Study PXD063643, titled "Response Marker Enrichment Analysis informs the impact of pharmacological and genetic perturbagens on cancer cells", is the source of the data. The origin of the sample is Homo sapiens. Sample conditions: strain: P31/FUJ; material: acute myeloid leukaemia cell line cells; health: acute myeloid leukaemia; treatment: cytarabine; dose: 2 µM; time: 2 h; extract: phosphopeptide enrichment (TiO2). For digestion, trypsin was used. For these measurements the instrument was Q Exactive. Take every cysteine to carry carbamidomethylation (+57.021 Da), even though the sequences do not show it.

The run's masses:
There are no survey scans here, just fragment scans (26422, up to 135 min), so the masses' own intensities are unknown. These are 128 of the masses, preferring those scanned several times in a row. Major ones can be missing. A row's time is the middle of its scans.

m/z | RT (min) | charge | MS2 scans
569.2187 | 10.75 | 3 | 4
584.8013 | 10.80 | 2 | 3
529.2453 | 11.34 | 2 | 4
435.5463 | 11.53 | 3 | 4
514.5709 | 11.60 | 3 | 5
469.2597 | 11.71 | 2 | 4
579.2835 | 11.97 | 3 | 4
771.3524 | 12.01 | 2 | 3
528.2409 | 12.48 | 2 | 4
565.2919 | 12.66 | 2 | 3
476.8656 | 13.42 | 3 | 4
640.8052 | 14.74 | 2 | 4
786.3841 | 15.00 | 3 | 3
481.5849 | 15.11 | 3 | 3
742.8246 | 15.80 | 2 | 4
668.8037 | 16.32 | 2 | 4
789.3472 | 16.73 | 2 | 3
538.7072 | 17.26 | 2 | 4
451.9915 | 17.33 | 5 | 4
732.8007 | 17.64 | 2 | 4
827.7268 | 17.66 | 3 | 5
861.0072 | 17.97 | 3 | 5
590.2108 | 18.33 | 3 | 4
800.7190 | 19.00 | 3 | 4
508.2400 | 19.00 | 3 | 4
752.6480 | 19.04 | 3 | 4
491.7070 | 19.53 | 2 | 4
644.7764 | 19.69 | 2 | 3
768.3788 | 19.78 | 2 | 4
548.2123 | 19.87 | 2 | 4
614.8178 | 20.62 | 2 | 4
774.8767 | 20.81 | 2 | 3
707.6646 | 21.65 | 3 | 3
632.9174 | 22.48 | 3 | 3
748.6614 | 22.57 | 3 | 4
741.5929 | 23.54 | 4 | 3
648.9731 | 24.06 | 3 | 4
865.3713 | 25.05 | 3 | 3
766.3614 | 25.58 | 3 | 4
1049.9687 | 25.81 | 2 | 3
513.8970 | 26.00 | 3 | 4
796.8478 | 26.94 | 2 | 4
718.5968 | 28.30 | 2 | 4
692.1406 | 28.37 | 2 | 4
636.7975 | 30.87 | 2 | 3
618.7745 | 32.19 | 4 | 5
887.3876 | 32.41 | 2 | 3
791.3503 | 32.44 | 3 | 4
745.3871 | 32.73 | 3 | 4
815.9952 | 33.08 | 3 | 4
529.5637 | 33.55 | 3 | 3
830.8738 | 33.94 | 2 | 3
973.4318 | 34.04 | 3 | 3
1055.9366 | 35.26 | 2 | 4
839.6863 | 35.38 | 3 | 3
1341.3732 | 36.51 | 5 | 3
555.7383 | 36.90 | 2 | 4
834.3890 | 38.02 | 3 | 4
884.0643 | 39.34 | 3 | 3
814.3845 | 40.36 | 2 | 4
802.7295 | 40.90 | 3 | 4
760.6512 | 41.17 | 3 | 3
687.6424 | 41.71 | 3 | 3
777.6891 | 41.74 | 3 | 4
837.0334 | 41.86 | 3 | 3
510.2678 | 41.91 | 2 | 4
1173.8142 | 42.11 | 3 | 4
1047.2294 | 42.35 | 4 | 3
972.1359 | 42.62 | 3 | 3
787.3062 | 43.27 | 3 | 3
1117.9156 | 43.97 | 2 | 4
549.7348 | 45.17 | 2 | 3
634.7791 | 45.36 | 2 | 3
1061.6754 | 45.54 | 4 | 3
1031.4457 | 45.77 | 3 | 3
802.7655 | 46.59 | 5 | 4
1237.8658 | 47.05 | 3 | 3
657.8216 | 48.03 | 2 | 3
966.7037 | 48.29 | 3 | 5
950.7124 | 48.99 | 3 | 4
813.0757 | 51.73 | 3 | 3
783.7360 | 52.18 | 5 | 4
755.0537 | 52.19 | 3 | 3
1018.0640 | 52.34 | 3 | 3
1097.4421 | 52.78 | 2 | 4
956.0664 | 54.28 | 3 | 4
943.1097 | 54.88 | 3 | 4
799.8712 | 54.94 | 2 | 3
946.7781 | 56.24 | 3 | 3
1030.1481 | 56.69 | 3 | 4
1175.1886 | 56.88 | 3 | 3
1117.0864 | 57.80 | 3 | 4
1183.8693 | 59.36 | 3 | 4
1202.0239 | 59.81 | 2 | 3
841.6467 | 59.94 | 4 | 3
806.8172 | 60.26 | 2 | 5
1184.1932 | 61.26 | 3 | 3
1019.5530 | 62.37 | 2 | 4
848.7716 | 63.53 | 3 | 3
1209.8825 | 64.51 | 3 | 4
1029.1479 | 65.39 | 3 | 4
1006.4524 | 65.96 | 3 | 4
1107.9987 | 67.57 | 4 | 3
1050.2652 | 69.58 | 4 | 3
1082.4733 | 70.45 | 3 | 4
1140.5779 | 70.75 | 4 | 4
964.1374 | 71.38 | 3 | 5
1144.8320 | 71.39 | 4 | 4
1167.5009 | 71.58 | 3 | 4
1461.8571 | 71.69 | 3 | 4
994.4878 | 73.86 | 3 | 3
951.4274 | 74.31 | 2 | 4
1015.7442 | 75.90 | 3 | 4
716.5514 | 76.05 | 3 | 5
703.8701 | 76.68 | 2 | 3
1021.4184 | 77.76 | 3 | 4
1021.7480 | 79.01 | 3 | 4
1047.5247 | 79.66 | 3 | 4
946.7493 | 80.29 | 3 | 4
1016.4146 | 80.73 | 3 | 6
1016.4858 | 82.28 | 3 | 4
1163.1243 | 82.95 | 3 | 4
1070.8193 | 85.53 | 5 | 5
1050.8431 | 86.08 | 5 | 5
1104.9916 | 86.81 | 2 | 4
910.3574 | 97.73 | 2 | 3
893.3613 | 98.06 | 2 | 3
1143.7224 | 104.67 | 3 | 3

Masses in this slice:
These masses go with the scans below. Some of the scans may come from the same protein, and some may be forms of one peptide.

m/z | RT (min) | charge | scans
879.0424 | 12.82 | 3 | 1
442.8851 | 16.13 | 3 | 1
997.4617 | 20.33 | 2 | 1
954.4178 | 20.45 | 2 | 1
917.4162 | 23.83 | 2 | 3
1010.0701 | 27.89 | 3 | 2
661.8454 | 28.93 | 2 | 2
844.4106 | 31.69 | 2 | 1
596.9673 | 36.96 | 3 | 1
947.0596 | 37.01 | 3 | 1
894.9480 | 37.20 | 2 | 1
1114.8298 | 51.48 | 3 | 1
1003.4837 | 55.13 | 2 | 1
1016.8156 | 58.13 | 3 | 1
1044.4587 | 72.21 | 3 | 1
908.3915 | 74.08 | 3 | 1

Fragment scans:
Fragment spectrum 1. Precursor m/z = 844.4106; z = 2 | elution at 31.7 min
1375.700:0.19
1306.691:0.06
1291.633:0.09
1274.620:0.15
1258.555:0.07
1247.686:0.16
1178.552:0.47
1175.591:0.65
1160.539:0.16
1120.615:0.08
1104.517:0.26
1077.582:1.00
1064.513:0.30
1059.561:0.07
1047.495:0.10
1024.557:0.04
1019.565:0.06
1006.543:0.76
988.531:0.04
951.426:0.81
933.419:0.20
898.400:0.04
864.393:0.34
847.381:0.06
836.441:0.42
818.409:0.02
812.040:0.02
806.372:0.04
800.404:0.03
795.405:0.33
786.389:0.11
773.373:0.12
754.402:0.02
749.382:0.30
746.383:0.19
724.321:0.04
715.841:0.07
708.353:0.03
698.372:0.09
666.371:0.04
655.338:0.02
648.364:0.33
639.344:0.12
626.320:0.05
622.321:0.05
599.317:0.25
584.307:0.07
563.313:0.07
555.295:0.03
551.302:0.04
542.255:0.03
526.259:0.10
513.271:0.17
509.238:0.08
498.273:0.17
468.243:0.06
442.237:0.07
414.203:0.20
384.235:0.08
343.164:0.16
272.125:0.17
Interpretation: AEAAAVAGLST[Phospho]PGSLHR [0.75]; or AEAAAVAGLSTPGS[Phospho]LHR [0.20]
From: Arf-GAP with GTPase, ANK repeat and PH domain-containing protein 2 (AGAP2, Q99490)
Peak assignments, assuming the first: 666.371 [y6] | 847.381 [y7 +T[Phospho]] | 1047.495 [y9 +LS] | 1104.517 [y10 +G] | 1274.620 [y12 +VA] | 272.125 [b3 +AEA] | 343.164 [b4 +A] | 414.203 [b5 +A] | 513.271 [b6 +V] | 584.307 [b7 +A] | 754.402 [b9 +GL] | 551.302 [y5-H2O] | 648.364 [y6-H2O] | 836.441 [y8-H3PO4] | 1006.543 [y10-H3PO4] | 1077.582 [y11-H3PO4] | 1247.686 [y13-H3PO4]

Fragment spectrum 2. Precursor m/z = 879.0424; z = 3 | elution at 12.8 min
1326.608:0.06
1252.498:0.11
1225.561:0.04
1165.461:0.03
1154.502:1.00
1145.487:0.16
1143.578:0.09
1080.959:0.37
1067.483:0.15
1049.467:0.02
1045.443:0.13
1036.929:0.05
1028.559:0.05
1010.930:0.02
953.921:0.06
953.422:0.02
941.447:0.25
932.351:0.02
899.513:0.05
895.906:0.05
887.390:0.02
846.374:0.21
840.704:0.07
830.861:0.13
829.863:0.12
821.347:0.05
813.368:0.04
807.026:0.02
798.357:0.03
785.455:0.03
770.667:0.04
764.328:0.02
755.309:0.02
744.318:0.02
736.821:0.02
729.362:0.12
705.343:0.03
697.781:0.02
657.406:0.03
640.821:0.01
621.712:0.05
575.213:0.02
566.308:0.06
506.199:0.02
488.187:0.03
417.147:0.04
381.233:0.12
Interpretation: TKFAS[Phospho]DDEHDEHDENGATGPVKR [0.98]
From: Lupus La protein (SSB, P05455)
Peak assignments: 657.406 [y6] | 785.455 [y8 +GA] | 899.513 [y9 +N] | 1028.559 [y10 +E] | 1143.578 [y11 +D] | 640.821 [y12++ +H] | 705.343 [y13++ +E] | 895.906 [y16++ +EHD] | 953.422 [y17++ +D] | 1010.930 [y18++ +D] | 887.390 [y16-NH3++] | 1045.443 [y19-H3PO4++] | 1080.959 [y20-H3PO4++] | 1154.502 [y21-H3PO4++] | 697.781 [b12-H3PO4++] | 755.309 [b13-H3PO4++] | 846.374 [precursor-H3PO4+++]

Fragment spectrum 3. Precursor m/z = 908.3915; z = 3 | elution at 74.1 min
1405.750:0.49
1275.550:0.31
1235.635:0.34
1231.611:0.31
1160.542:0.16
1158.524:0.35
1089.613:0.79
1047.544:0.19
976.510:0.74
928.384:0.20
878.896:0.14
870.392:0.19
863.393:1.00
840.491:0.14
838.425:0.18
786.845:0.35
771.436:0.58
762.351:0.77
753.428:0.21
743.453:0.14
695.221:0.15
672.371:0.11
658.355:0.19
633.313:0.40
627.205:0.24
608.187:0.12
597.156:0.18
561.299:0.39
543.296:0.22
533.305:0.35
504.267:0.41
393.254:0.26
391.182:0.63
Interpretation: LVGSGFPLPSS[Phospho]DLDDS[Phospho]LTEEIDEK [0.50]; or LVGSGFPLPS[Phospho]SDLDDS[Phospho]LTEEIDEK [0.35]
From: Myb/SANT-like DNA-binding domain-containing protein 4 (MSANTD4, Q8NCY6)
Peak assignments, assuming the first: 391.182 [y3 +DEK] | 504.267 [y4 +I] | 633.313 [y5 +E] | 762.351 [y6 +E] | 863.393 [y7 +T] | 561.299 [b6] | 658.355 [b7 +P] | 771.436 [b8 +L] | 1160.542 [y10-H3PO4] | 1275.550 [y11-H3PO4] | 543.296 [b6-H2O] | 753.428 [b8-H2O] | 533.305 [a6]

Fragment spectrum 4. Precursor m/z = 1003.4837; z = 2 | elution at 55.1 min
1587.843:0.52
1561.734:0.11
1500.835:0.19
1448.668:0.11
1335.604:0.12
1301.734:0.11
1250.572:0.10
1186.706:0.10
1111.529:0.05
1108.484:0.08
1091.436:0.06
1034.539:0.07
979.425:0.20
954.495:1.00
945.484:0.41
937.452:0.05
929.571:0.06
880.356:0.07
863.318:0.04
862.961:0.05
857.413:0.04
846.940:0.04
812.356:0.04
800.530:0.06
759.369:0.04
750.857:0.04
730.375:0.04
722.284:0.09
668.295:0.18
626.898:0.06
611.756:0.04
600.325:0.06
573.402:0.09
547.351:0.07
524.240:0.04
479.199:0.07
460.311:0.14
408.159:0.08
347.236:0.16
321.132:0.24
Interpretation: S[Phospho]NHSAQDSAVENLLLLSK [0.99]
From: DNA-binding protein Ikaros (IKZF1, Q13422)
Peak assignments: 347.236 [y3 +LSK] | 460.311 [y4 +L] | 573.402 [y5 +L] | 800.530 [y7 +NL] | 929.571 [y8 +E] | 1186.706 [y11 +SAV] | 1301.734 [y12 +D] | 1500.835 [y14 +AQ] | 1587.843 [y15 +S] | 862.961 [y16++ +H] | 321.132 [b3-H3PO4] | 408.159 [b4-H3PO4] | 479.199 [b5-H3PO4] | 722.284 [b7-H3PO4] | 880.356 [b9-H3PO4] | 979.425 [b10-H3PO4] | 1108.484 [b11-H3PO4] | 611.756 [b12-H3PO4++] | 1335.604 [b13-H3PO4] | 668.295 [b13-H3PO4++] | 1448.668 [b14-H3PO4] | 1561.734 [b15-H3PO4] | 954.495 [precursor-H3PO4++]

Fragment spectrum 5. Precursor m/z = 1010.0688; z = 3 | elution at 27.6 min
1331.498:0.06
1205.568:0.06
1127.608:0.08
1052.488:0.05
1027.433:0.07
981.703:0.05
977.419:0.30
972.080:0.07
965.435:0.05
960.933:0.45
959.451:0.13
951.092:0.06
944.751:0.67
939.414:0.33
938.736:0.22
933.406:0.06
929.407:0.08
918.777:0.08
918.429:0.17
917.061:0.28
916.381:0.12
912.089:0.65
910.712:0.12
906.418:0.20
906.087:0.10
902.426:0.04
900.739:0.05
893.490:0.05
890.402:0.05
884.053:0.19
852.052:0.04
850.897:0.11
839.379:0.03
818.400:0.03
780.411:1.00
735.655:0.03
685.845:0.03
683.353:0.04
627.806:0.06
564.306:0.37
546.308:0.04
Interpretation: LS[Phospho]PERSSDS[Phospho]ES[Phospho]NENEPHLPHGVSQR [0.15]; or LS[Phospho]PERSS[Phospho]DSES[Phospho]NENEPHLPHGVSQR [0.15]; or LS[Phospho]PERSS[Phospho]DS[Phospho]ESNENEPHLPHGVSQR [0.10]; or LS[Phospho]PERS[Phospho]SDS[Phospho]ESNENEPHLPHGVSQR [0.10]
From: Zinc phosphodiesterase ELAC protein 2 (ELAC2, Q9BQ52), if the peptide is right
Peak assignments, assuming the first: 546.308 [y5] | 683.353 [y6 +H] | 780.411 [y7 +P] | 893.490 [y8 +L] | 1127.608 [y10 +PH] | 564.306 [y10++] | 685.845 [y12++ +NE] | 906.418 [y16-H3PO4++] | 977.419 [precursor-H3PO4+++]

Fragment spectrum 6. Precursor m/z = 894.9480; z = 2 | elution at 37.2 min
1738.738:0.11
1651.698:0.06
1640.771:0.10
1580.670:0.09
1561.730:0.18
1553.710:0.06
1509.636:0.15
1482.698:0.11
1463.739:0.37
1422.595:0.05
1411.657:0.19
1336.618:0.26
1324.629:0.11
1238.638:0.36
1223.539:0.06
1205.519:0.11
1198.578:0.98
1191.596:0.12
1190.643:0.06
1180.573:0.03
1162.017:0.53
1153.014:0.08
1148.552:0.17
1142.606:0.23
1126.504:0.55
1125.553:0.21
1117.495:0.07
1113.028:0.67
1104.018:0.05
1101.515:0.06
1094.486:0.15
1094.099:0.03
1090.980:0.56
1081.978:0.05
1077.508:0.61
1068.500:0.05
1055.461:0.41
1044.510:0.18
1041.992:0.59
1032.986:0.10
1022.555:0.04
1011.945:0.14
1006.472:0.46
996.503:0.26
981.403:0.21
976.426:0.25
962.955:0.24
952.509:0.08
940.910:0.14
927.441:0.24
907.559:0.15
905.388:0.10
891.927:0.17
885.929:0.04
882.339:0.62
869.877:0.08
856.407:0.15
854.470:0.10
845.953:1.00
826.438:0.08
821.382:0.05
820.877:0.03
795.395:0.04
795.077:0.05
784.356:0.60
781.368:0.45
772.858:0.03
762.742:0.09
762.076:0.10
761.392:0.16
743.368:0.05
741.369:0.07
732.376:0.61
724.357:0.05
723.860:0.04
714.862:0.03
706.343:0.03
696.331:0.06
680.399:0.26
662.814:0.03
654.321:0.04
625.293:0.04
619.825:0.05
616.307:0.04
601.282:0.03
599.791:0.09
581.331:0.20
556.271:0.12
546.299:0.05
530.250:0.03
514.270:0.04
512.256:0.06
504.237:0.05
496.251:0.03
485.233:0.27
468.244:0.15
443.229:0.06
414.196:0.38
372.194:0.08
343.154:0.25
Interpretation: KVPQLEIVPNS[Phospho]AEER [0.99]
From: Alpha-S1-casein (CSN1S1, P02662, Bos taurus), a common contaminant
Peak assignments: 504.237 [y4] | 882.339 [y7 +PNS[Phospho]] | 981.403 [y8 +V] | 1094.486 [y9 +I] | 1223.539 [y10 +E] | 1336.618 [y11 +L] | 1561.730 [y13 +PQ] | 781.368 [y13++] | 907.559 [b8] | 743.368 [b13++] | 784.356 [y7-H3PO4] | 996.503 [y9-H3PO4] | 1125.553 [y10-H3PO4] | 1205.519 [y10-H2O] | 1238.638 [y11-H3PO4] | 619.825 [y11-H3PO4++] | 1463.739 [y13-H3PO4] | 732.376 [y13-H3PO4++] | 772.858 [y13-NH3++] | 845.953 [precursor-H3PO4++] | 885.929 [precursor-H2O++] | 468.244 [int(PQLE)] | 581.331 [int(PQLEI)] | 680.399 [int(PQLEIV)]

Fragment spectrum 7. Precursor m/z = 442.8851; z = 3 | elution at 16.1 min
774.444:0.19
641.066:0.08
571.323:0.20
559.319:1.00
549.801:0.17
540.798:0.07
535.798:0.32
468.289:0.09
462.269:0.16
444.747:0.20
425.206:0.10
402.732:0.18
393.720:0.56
Interpretation: SAS[Phospho]LNSKPSSLR [0.90]; or S[Phospho]ASLNSKPSSLR [0.05]
From: Inositol 1,4,5-triphosphate receptor associated 2 (IRAG2, Q12912)
Peak assignments, assuming the first: 462.269 [y4] | 559.319 [y5 +P] | 774.444 [y7 +SK] | 444.747 [y8++ +N] | 535.798 [y10-H3PO4++] | 571.323 [y11-H3PO4++]

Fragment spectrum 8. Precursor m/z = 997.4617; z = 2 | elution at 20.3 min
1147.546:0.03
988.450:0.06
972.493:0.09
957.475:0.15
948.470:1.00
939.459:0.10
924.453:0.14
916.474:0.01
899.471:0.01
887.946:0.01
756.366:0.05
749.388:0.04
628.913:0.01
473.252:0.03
Interpretation: RTPAPPEPGS[Phospho]PAPGEGPSGR [0.60]
From: TCF3 fusion partner (TFPT, P0C1Z6), if the peptide is right
Peak assignments: 473.252 [y5] | 756.366 [y8 +PGE] | 924.453 [y10 +PA] | 749.388 [b7] | 1147.546 [y13-H3PO4] | 972.493 [b10-H3PO4] | 948.470 [precursor-H3PO4++] | 988.450 [precursor-H2O++]

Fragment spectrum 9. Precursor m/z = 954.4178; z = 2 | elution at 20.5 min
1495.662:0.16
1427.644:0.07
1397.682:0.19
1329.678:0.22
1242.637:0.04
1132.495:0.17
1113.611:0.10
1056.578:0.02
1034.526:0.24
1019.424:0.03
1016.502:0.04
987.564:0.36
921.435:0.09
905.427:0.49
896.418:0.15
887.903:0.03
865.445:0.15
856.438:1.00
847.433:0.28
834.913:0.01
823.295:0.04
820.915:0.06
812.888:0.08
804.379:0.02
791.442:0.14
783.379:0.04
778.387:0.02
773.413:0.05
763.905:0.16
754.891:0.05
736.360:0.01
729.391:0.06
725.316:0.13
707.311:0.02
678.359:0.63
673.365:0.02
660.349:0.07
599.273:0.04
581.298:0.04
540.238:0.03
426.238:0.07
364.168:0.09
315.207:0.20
Interpretation: ANS[Phospho]KSEGS[Phospho]PVLPHEPAK [0.98]
From: TRAF2 and NCK-interacting protein kinase (TNIK, Q9UKE5)
Peak assignments: 315.207 [y3 +PAK] | 581.298 [y5 +HE] | 678.359 [y6 +P] | 791.442 [y7 +L] | 987.564 [y9 +PV] | 1427.644 [y13] | 778.387 [y14++ +K] | 426.238 [y4-H2O] | 660.349 [y6-H2O] | 1056.578 [y10-H3PO4] | 1113.611 [y11-H3PO4] | 1242.637 [y12-H3PO4] | 1329.678 [y13-H3PO4] | 729.391 [y14-H3PO4++] | 812.888 [y15-H3PO4++] | 599.273 [b6-H3PO4] | 823.295 [b8-H3PO4] | 1019.424 [b10-H3PO4] | 1132.495 [b11-H3PO4] | 1495.662 [b14-H3PO4] | 905.427 [precursor-H3PO4++] | 673.365 [int(PVLPHE)]

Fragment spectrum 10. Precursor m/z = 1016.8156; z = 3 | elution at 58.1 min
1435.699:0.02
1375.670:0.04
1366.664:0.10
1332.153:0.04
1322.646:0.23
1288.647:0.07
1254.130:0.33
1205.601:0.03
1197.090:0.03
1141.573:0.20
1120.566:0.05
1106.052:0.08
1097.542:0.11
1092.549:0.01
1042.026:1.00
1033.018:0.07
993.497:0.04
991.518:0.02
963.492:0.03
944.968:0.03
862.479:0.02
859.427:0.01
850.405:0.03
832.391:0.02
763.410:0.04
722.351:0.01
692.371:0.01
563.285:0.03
Interpretation: SLSSS[Phospho]PQAQPPRPAELSDEEVAELFQR [0.90]; or SLSS[Phospho]SPQAQPPRPAELSDEEVAELFQR [0.05]
From: GRIP1-associated protein 1 (GRIPAP1, Q4V328)
Peak assignments, assuming the first: 692.371 [y5] | 763.410 [y6 +A] | 862.479 [y7 +V] | 991.518 [y8 +E] | 1120.566 [y9 +E] | 1435.699 [y12 +LSD] | 944.968 [y16++] | 993.497 [y17++ +P] | 1042.026 [y18++ +P] | 1106.052 [y19++ +Q] | 1141.573 [y20++ +A] | 1205.601 [y21++ +Q] | 1254.130 [y22++ +P] | 1033.018 [y18-H2O++] | 1097.542 [y19-NH3++] | 1197.090 [y21-NH3++] | 1288.647 [y23-H3PO4++] | 1332.153 [y24-H3PO4++] | 1375.670 [y25-H3PO4++]

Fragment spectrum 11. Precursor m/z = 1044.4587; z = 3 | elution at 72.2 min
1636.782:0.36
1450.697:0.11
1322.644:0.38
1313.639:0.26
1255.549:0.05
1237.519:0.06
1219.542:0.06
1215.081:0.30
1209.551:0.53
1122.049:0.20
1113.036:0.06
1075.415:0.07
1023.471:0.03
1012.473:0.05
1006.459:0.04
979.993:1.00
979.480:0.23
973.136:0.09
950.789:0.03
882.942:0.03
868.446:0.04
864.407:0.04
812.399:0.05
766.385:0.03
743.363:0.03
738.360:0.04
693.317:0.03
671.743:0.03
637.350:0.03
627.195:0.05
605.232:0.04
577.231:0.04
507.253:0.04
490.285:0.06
Interpretation: SPGS[Phospho]PVGEGTGS[Phospho]PPKWQIGEQEFEALMR [0.40]; or S[Phospho]PGSPVGEGTGS[Phospho]PPKWQIGEQEFEALMR [0.35]; or SPGS[Phospho]PVGEGT[Phospho]GSPPKWQIGEQEFEALMR [0.05]; or S[Phospho]PGSPVGEGT[Phospho]GSPPKWQIGEQEFEALMR [0.05]
From: Alpha-adducin (ADD1, P35611)
Peak assignments, assuming the first: 490.285 [y4] | 766.385 [y6 +FE] | 1209.551 [y10] | 1322.644 [y11 +I] | 1450.697 [y12 +Q] | 1636.782 [y13 +W] | 882.942 [y14++ +K] | 979.993 [y16++ +PP] | 605.232 [b6] | 1006.459 [y8-NH3] | 1122.049 [y20-H3PO4++] | 1215.081 [y22-H3PO4++] | 1255.549 [y22-NH3++] | 507.253 [b6-H3PO4] | 693.317 [b8-H3PO4] | 1075.415 [b12-H3PO4] | 637.350 [int(PPKWQ)]

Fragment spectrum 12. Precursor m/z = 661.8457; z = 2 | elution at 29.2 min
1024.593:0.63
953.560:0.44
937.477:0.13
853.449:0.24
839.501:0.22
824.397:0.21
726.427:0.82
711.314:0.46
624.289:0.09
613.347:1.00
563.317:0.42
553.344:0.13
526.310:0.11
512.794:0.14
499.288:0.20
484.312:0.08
Interpretation: TVANLLSGKS[Phospho]PR [0.98]
From: Treacle protein (TCOF1, Q13428)
Peak assignments: 624.289 [y5] | 711.314 [y6 +S] | 824.397 [y7 +L] | 937.477 [y8 +L] | 499.288 [b5] | 526.310 [y5-H3PO4] | 613.347 [y6-H3PO4] | 726.427 [y7-H3PO4] | 839.501 [y8-H3PO4] | 953.560 [y9-H3PO4] | 1024.593 [y10-H3PO4] | 512.794 [y10-H3PO4++]

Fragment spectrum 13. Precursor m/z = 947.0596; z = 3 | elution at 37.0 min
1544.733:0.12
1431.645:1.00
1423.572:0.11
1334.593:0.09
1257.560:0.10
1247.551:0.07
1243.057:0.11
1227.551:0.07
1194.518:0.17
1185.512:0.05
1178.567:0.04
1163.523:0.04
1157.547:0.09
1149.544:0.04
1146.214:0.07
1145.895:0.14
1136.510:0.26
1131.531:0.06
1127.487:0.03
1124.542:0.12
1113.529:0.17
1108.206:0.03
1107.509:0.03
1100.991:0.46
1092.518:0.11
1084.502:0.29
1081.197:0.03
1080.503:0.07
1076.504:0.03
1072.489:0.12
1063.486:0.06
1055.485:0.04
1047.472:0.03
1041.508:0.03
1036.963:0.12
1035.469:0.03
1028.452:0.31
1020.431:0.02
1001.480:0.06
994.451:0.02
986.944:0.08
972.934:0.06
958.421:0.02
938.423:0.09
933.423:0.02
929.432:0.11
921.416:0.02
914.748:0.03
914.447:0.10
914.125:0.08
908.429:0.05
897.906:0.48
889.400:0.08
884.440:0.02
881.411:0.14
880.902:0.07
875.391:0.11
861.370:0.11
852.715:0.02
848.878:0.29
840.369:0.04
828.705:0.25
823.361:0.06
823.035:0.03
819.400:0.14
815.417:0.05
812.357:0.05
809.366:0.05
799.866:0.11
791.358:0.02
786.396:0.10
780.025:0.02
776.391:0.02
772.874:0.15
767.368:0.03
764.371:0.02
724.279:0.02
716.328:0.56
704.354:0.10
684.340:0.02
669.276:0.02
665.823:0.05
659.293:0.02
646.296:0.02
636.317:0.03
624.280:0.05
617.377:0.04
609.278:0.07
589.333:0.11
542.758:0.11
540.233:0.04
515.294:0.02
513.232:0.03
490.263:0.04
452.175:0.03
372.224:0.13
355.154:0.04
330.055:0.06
Interpretation: ADAPDAGAQSDSELPS[Phospho]YHQN[Deamidated]DVSLDR [0.55]; or ADAPDAGAQSDSELPS[Phospho]YHQ[Deamidated]NDVSLDR [0.10]
From: Golgi-specific brefeldin A-resistance guanine nucleotide exchange factor 1 (GBF1, Q92538), if the peptide is right
Peak assignments, assuming the first: 490.263 [y4] | 589.333 [y5 +V] | 704.354 [y6 +D] | 819.400 [y7 +N[Deamidated]] | 1084.502 [y9 +HQ] | 542.758 [y9++] | 1247.551 [y10 +Y] | 624.280 [y10++] | 1185.512 [y21++] | 355.154 [b4] | 669.276 [b8] | 929.432 [y8-H2O] | 972.934 [y17-H3PO4++] | 1036.963 [y18-H3PO4++] | 1072.489 [y19-H3PO4++] | 1100.991 [y20-H3PO4++] | 1136.510 [y21-H3PO4++] | 452.175 [b5-H2O]

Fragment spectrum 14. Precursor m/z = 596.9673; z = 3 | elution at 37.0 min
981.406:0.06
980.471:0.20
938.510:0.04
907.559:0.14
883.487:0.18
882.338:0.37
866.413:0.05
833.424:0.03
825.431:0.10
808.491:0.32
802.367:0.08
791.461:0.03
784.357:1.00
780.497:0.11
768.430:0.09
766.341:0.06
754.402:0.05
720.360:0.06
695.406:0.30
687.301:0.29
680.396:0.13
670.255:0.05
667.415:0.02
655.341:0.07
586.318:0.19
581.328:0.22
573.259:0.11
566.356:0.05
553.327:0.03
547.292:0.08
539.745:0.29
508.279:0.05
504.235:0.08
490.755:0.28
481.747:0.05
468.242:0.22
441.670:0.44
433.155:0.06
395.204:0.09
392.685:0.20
Same neutral mass as scan 6, at another charge and at about the same time. Shared peaks include that scan's b8, y4, y7 and y8.
Interpretation: KVPQLEIVPNS[Phospho]AEER [0.99]
From: Alpha-S1-casein (CSN1S1, P02662, Bos taurus), a common contaminant
Peak assignments: 504.235 [y4] | 882.338 [y7 +PNS[Phospho]] | 441.670 [y7++] | 981.406 [y8 +V] | 566.356 [b5] | 695.406 [b6 +E] | 808.491 [b7 +I] | 907.559 [b8 +V] | 573.259 [y5-H3PO4] | 687.301 [y6-H3PO4] | 784.357 [y7-H3PO4] | 392.685 [y7-H3PO4++] | 433.155 [y7-NH3++] | 791.461 [b7-NH3] | 667.415 [a6] | 780.497 [a7] | 468.242 [int(PQLE)] | 581.328 [int(PQLEI)] | 680.396 [int(PQLEIV)]

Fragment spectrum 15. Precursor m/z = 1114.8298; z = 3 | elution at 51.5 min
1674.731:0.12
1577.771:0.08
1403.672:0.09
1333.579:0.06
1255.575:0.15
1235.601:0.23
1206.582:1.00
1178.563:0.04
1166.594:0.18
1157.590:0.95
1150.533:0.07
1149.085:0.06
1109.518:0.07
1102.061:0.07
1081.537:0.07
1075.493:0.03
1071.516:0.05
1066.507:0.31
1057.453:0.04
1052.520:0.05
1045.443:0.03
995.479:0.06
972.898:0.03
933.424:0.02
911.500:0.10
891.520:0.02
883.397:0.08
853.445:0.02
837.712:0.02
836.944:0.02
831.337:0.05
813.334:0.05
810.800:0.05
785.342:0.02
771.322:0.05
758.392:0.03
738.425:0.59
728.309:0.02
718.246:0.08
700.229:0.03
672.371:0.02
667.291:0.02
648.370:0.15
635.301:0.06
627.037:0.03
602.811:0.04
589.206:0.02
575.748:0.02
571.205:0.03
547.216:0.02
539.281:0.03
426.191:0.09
Interpretation: SADEADELPPDLPKPPS[Phospho]PAPSS[Phospho]EDPGLAQPR as its M+2 isotope [0.55]; or SADEADELPPDLPKPPS[Phospho]PAPS[Phospho]SEDPGLAQPR as its M+2 isotope [0.30]
From: Bromo adjacent homology domain-containing 1 protein (BAHD1, Q8TBE0)
Peak assignments, assuming the first: 738.425 [y7] | 853.445 [y8 +D] | 1333.579 [y12] | 667.291 [y12++] | 1255.575 [y23++] | 589.206 [b6] | 718.246 [b7 +E] | 831.337 [b8 +L] | 1235.601 [y12-H3PO4] | 1403.672 [y14-H3PO4] | 995.479 [y19-H3PO4++] | 1109.518 [y21-H3PO4++] | 1206.582 [y23-H3PO4++] | 571.205 [b6-H2O] | 700.229 [b7-H2O] | 813.334 [b8-H2O] | 648.370 [int(PPDLPK)]

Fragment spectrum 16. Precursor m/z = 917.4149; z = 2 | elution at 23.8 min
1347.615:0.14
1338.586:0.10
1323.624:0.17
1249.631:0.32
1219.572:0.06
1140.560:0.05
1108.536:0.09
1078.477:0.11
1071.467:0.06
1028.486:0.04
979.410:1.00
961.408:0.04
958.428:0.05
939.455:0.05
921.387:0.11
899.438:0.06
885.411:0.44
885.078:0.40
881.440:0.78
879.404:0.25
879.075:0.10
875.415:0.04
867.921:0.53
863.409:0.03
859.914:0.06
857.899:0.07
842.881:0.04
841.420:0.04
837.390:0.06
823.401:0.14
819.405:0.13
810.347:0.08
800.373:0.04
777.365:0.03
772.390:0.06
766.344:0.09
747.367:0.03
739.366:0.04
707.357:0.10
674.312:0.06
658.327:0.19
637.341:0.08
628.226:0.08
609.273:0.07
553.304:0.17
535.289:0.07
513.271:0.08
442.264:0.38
Interpretation: SSQPSPTAVPASDS[Phospho]PPTK [0.80]; or SSQPSPTAVPAS[Phospho]DSPPTK [0.05]
From: MAP7 domain-containing protein 1 (MAP7D1, Q3KQU3)
Peak assignments, assuming the first: 442.264 [y4] | 979.410 [y9] | 1078.477 [y10 +V] | 1347.615 [y13 +PTA] | 674.312 [y13++] | 881.440 [y9-H3PO4] | 961.408 [y9-H2O] | 1249.631 [y13-H3PO4]

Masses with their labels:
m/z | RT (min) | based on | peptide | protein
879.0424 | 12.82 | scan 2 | TKFAS[Phospho]DDEHDEHDENGATGPVKR | SSB
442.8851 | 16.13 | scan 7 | SAS[Phospho]LNSKPSSLR (site uncertain) | IRAG2
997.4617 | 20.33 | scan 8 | RTPAPPEPGS[Phospho]PAPGEGPSGR (uncertain) | TFPT, if the peptide is right
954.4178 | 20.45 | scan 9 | ANS[Phospho]KSEGS[Phospho]PVLPHEPAK | TNIK
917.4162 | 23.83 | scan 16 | SSQPSPTAVPASDS[Phospho]PPTK (site uncertain) | MAP7D1
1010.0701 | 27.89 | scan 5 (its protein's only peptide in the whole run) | LS[Phospho]PERSSDS[Phospho]ES[Phospho]NENEPHLPHGVSQR (only a guess) | ELAC2, if the peptide is right (rests on one peptide)
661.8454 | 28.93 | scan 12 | TVANLLSGKS[Phospho]PR | TCOF1
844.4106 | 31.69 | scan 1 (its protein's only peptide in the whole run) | AEAAAVAGLST[Phospho]PGSLHR (site uncertain) | AGAP2 (rests on one peptide)
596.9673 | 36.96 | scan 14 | KVPQLEIVPNS[Phospho]AEER | CSN1S1 of Bos taurus, a contaminant
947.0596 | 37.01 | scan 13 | ADAPDAGAQSDSELPS[Phospho]YHQN[Deamidated]DVSLDR (uncertain) | GBF1, if the peptide is right
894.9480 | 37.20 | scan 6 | KVPQLEIVPNS[Phospho]AEER | CSN1S1 of Bos taurus, a contaminant
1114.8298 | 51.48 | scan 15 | SADEADELPPDLPKPPS[Phospho]PAPSS[Phospho]EDPGLAQPR as its M+2 isotope (site uncertain) | BAHD1
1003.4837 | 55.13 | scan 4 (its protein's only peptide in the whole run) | S[Phospho]NHSAQDSAVENLLLLSK | IKZF1 (rests on one peptide)
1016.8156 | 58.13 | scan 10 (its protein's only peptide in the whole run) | SLSSS[Phospho]PQAQPPRPAELSDEEVAELFQR (site uncertain) | GRIPAP1 (rests on one peptide)
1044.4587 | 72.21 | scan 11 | SPGS[Phospho]PVGEGTGS[Phospho]PPKWQIGEQEFEALMR (site uncertain) | ADD1
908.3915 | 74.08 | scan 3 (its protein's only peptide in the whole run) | LVGSGFPLPSS[Phospho]DLDDS[Phospho]LTEEIDEK (site uncertain) | MSANTD4 (rests on one peptide)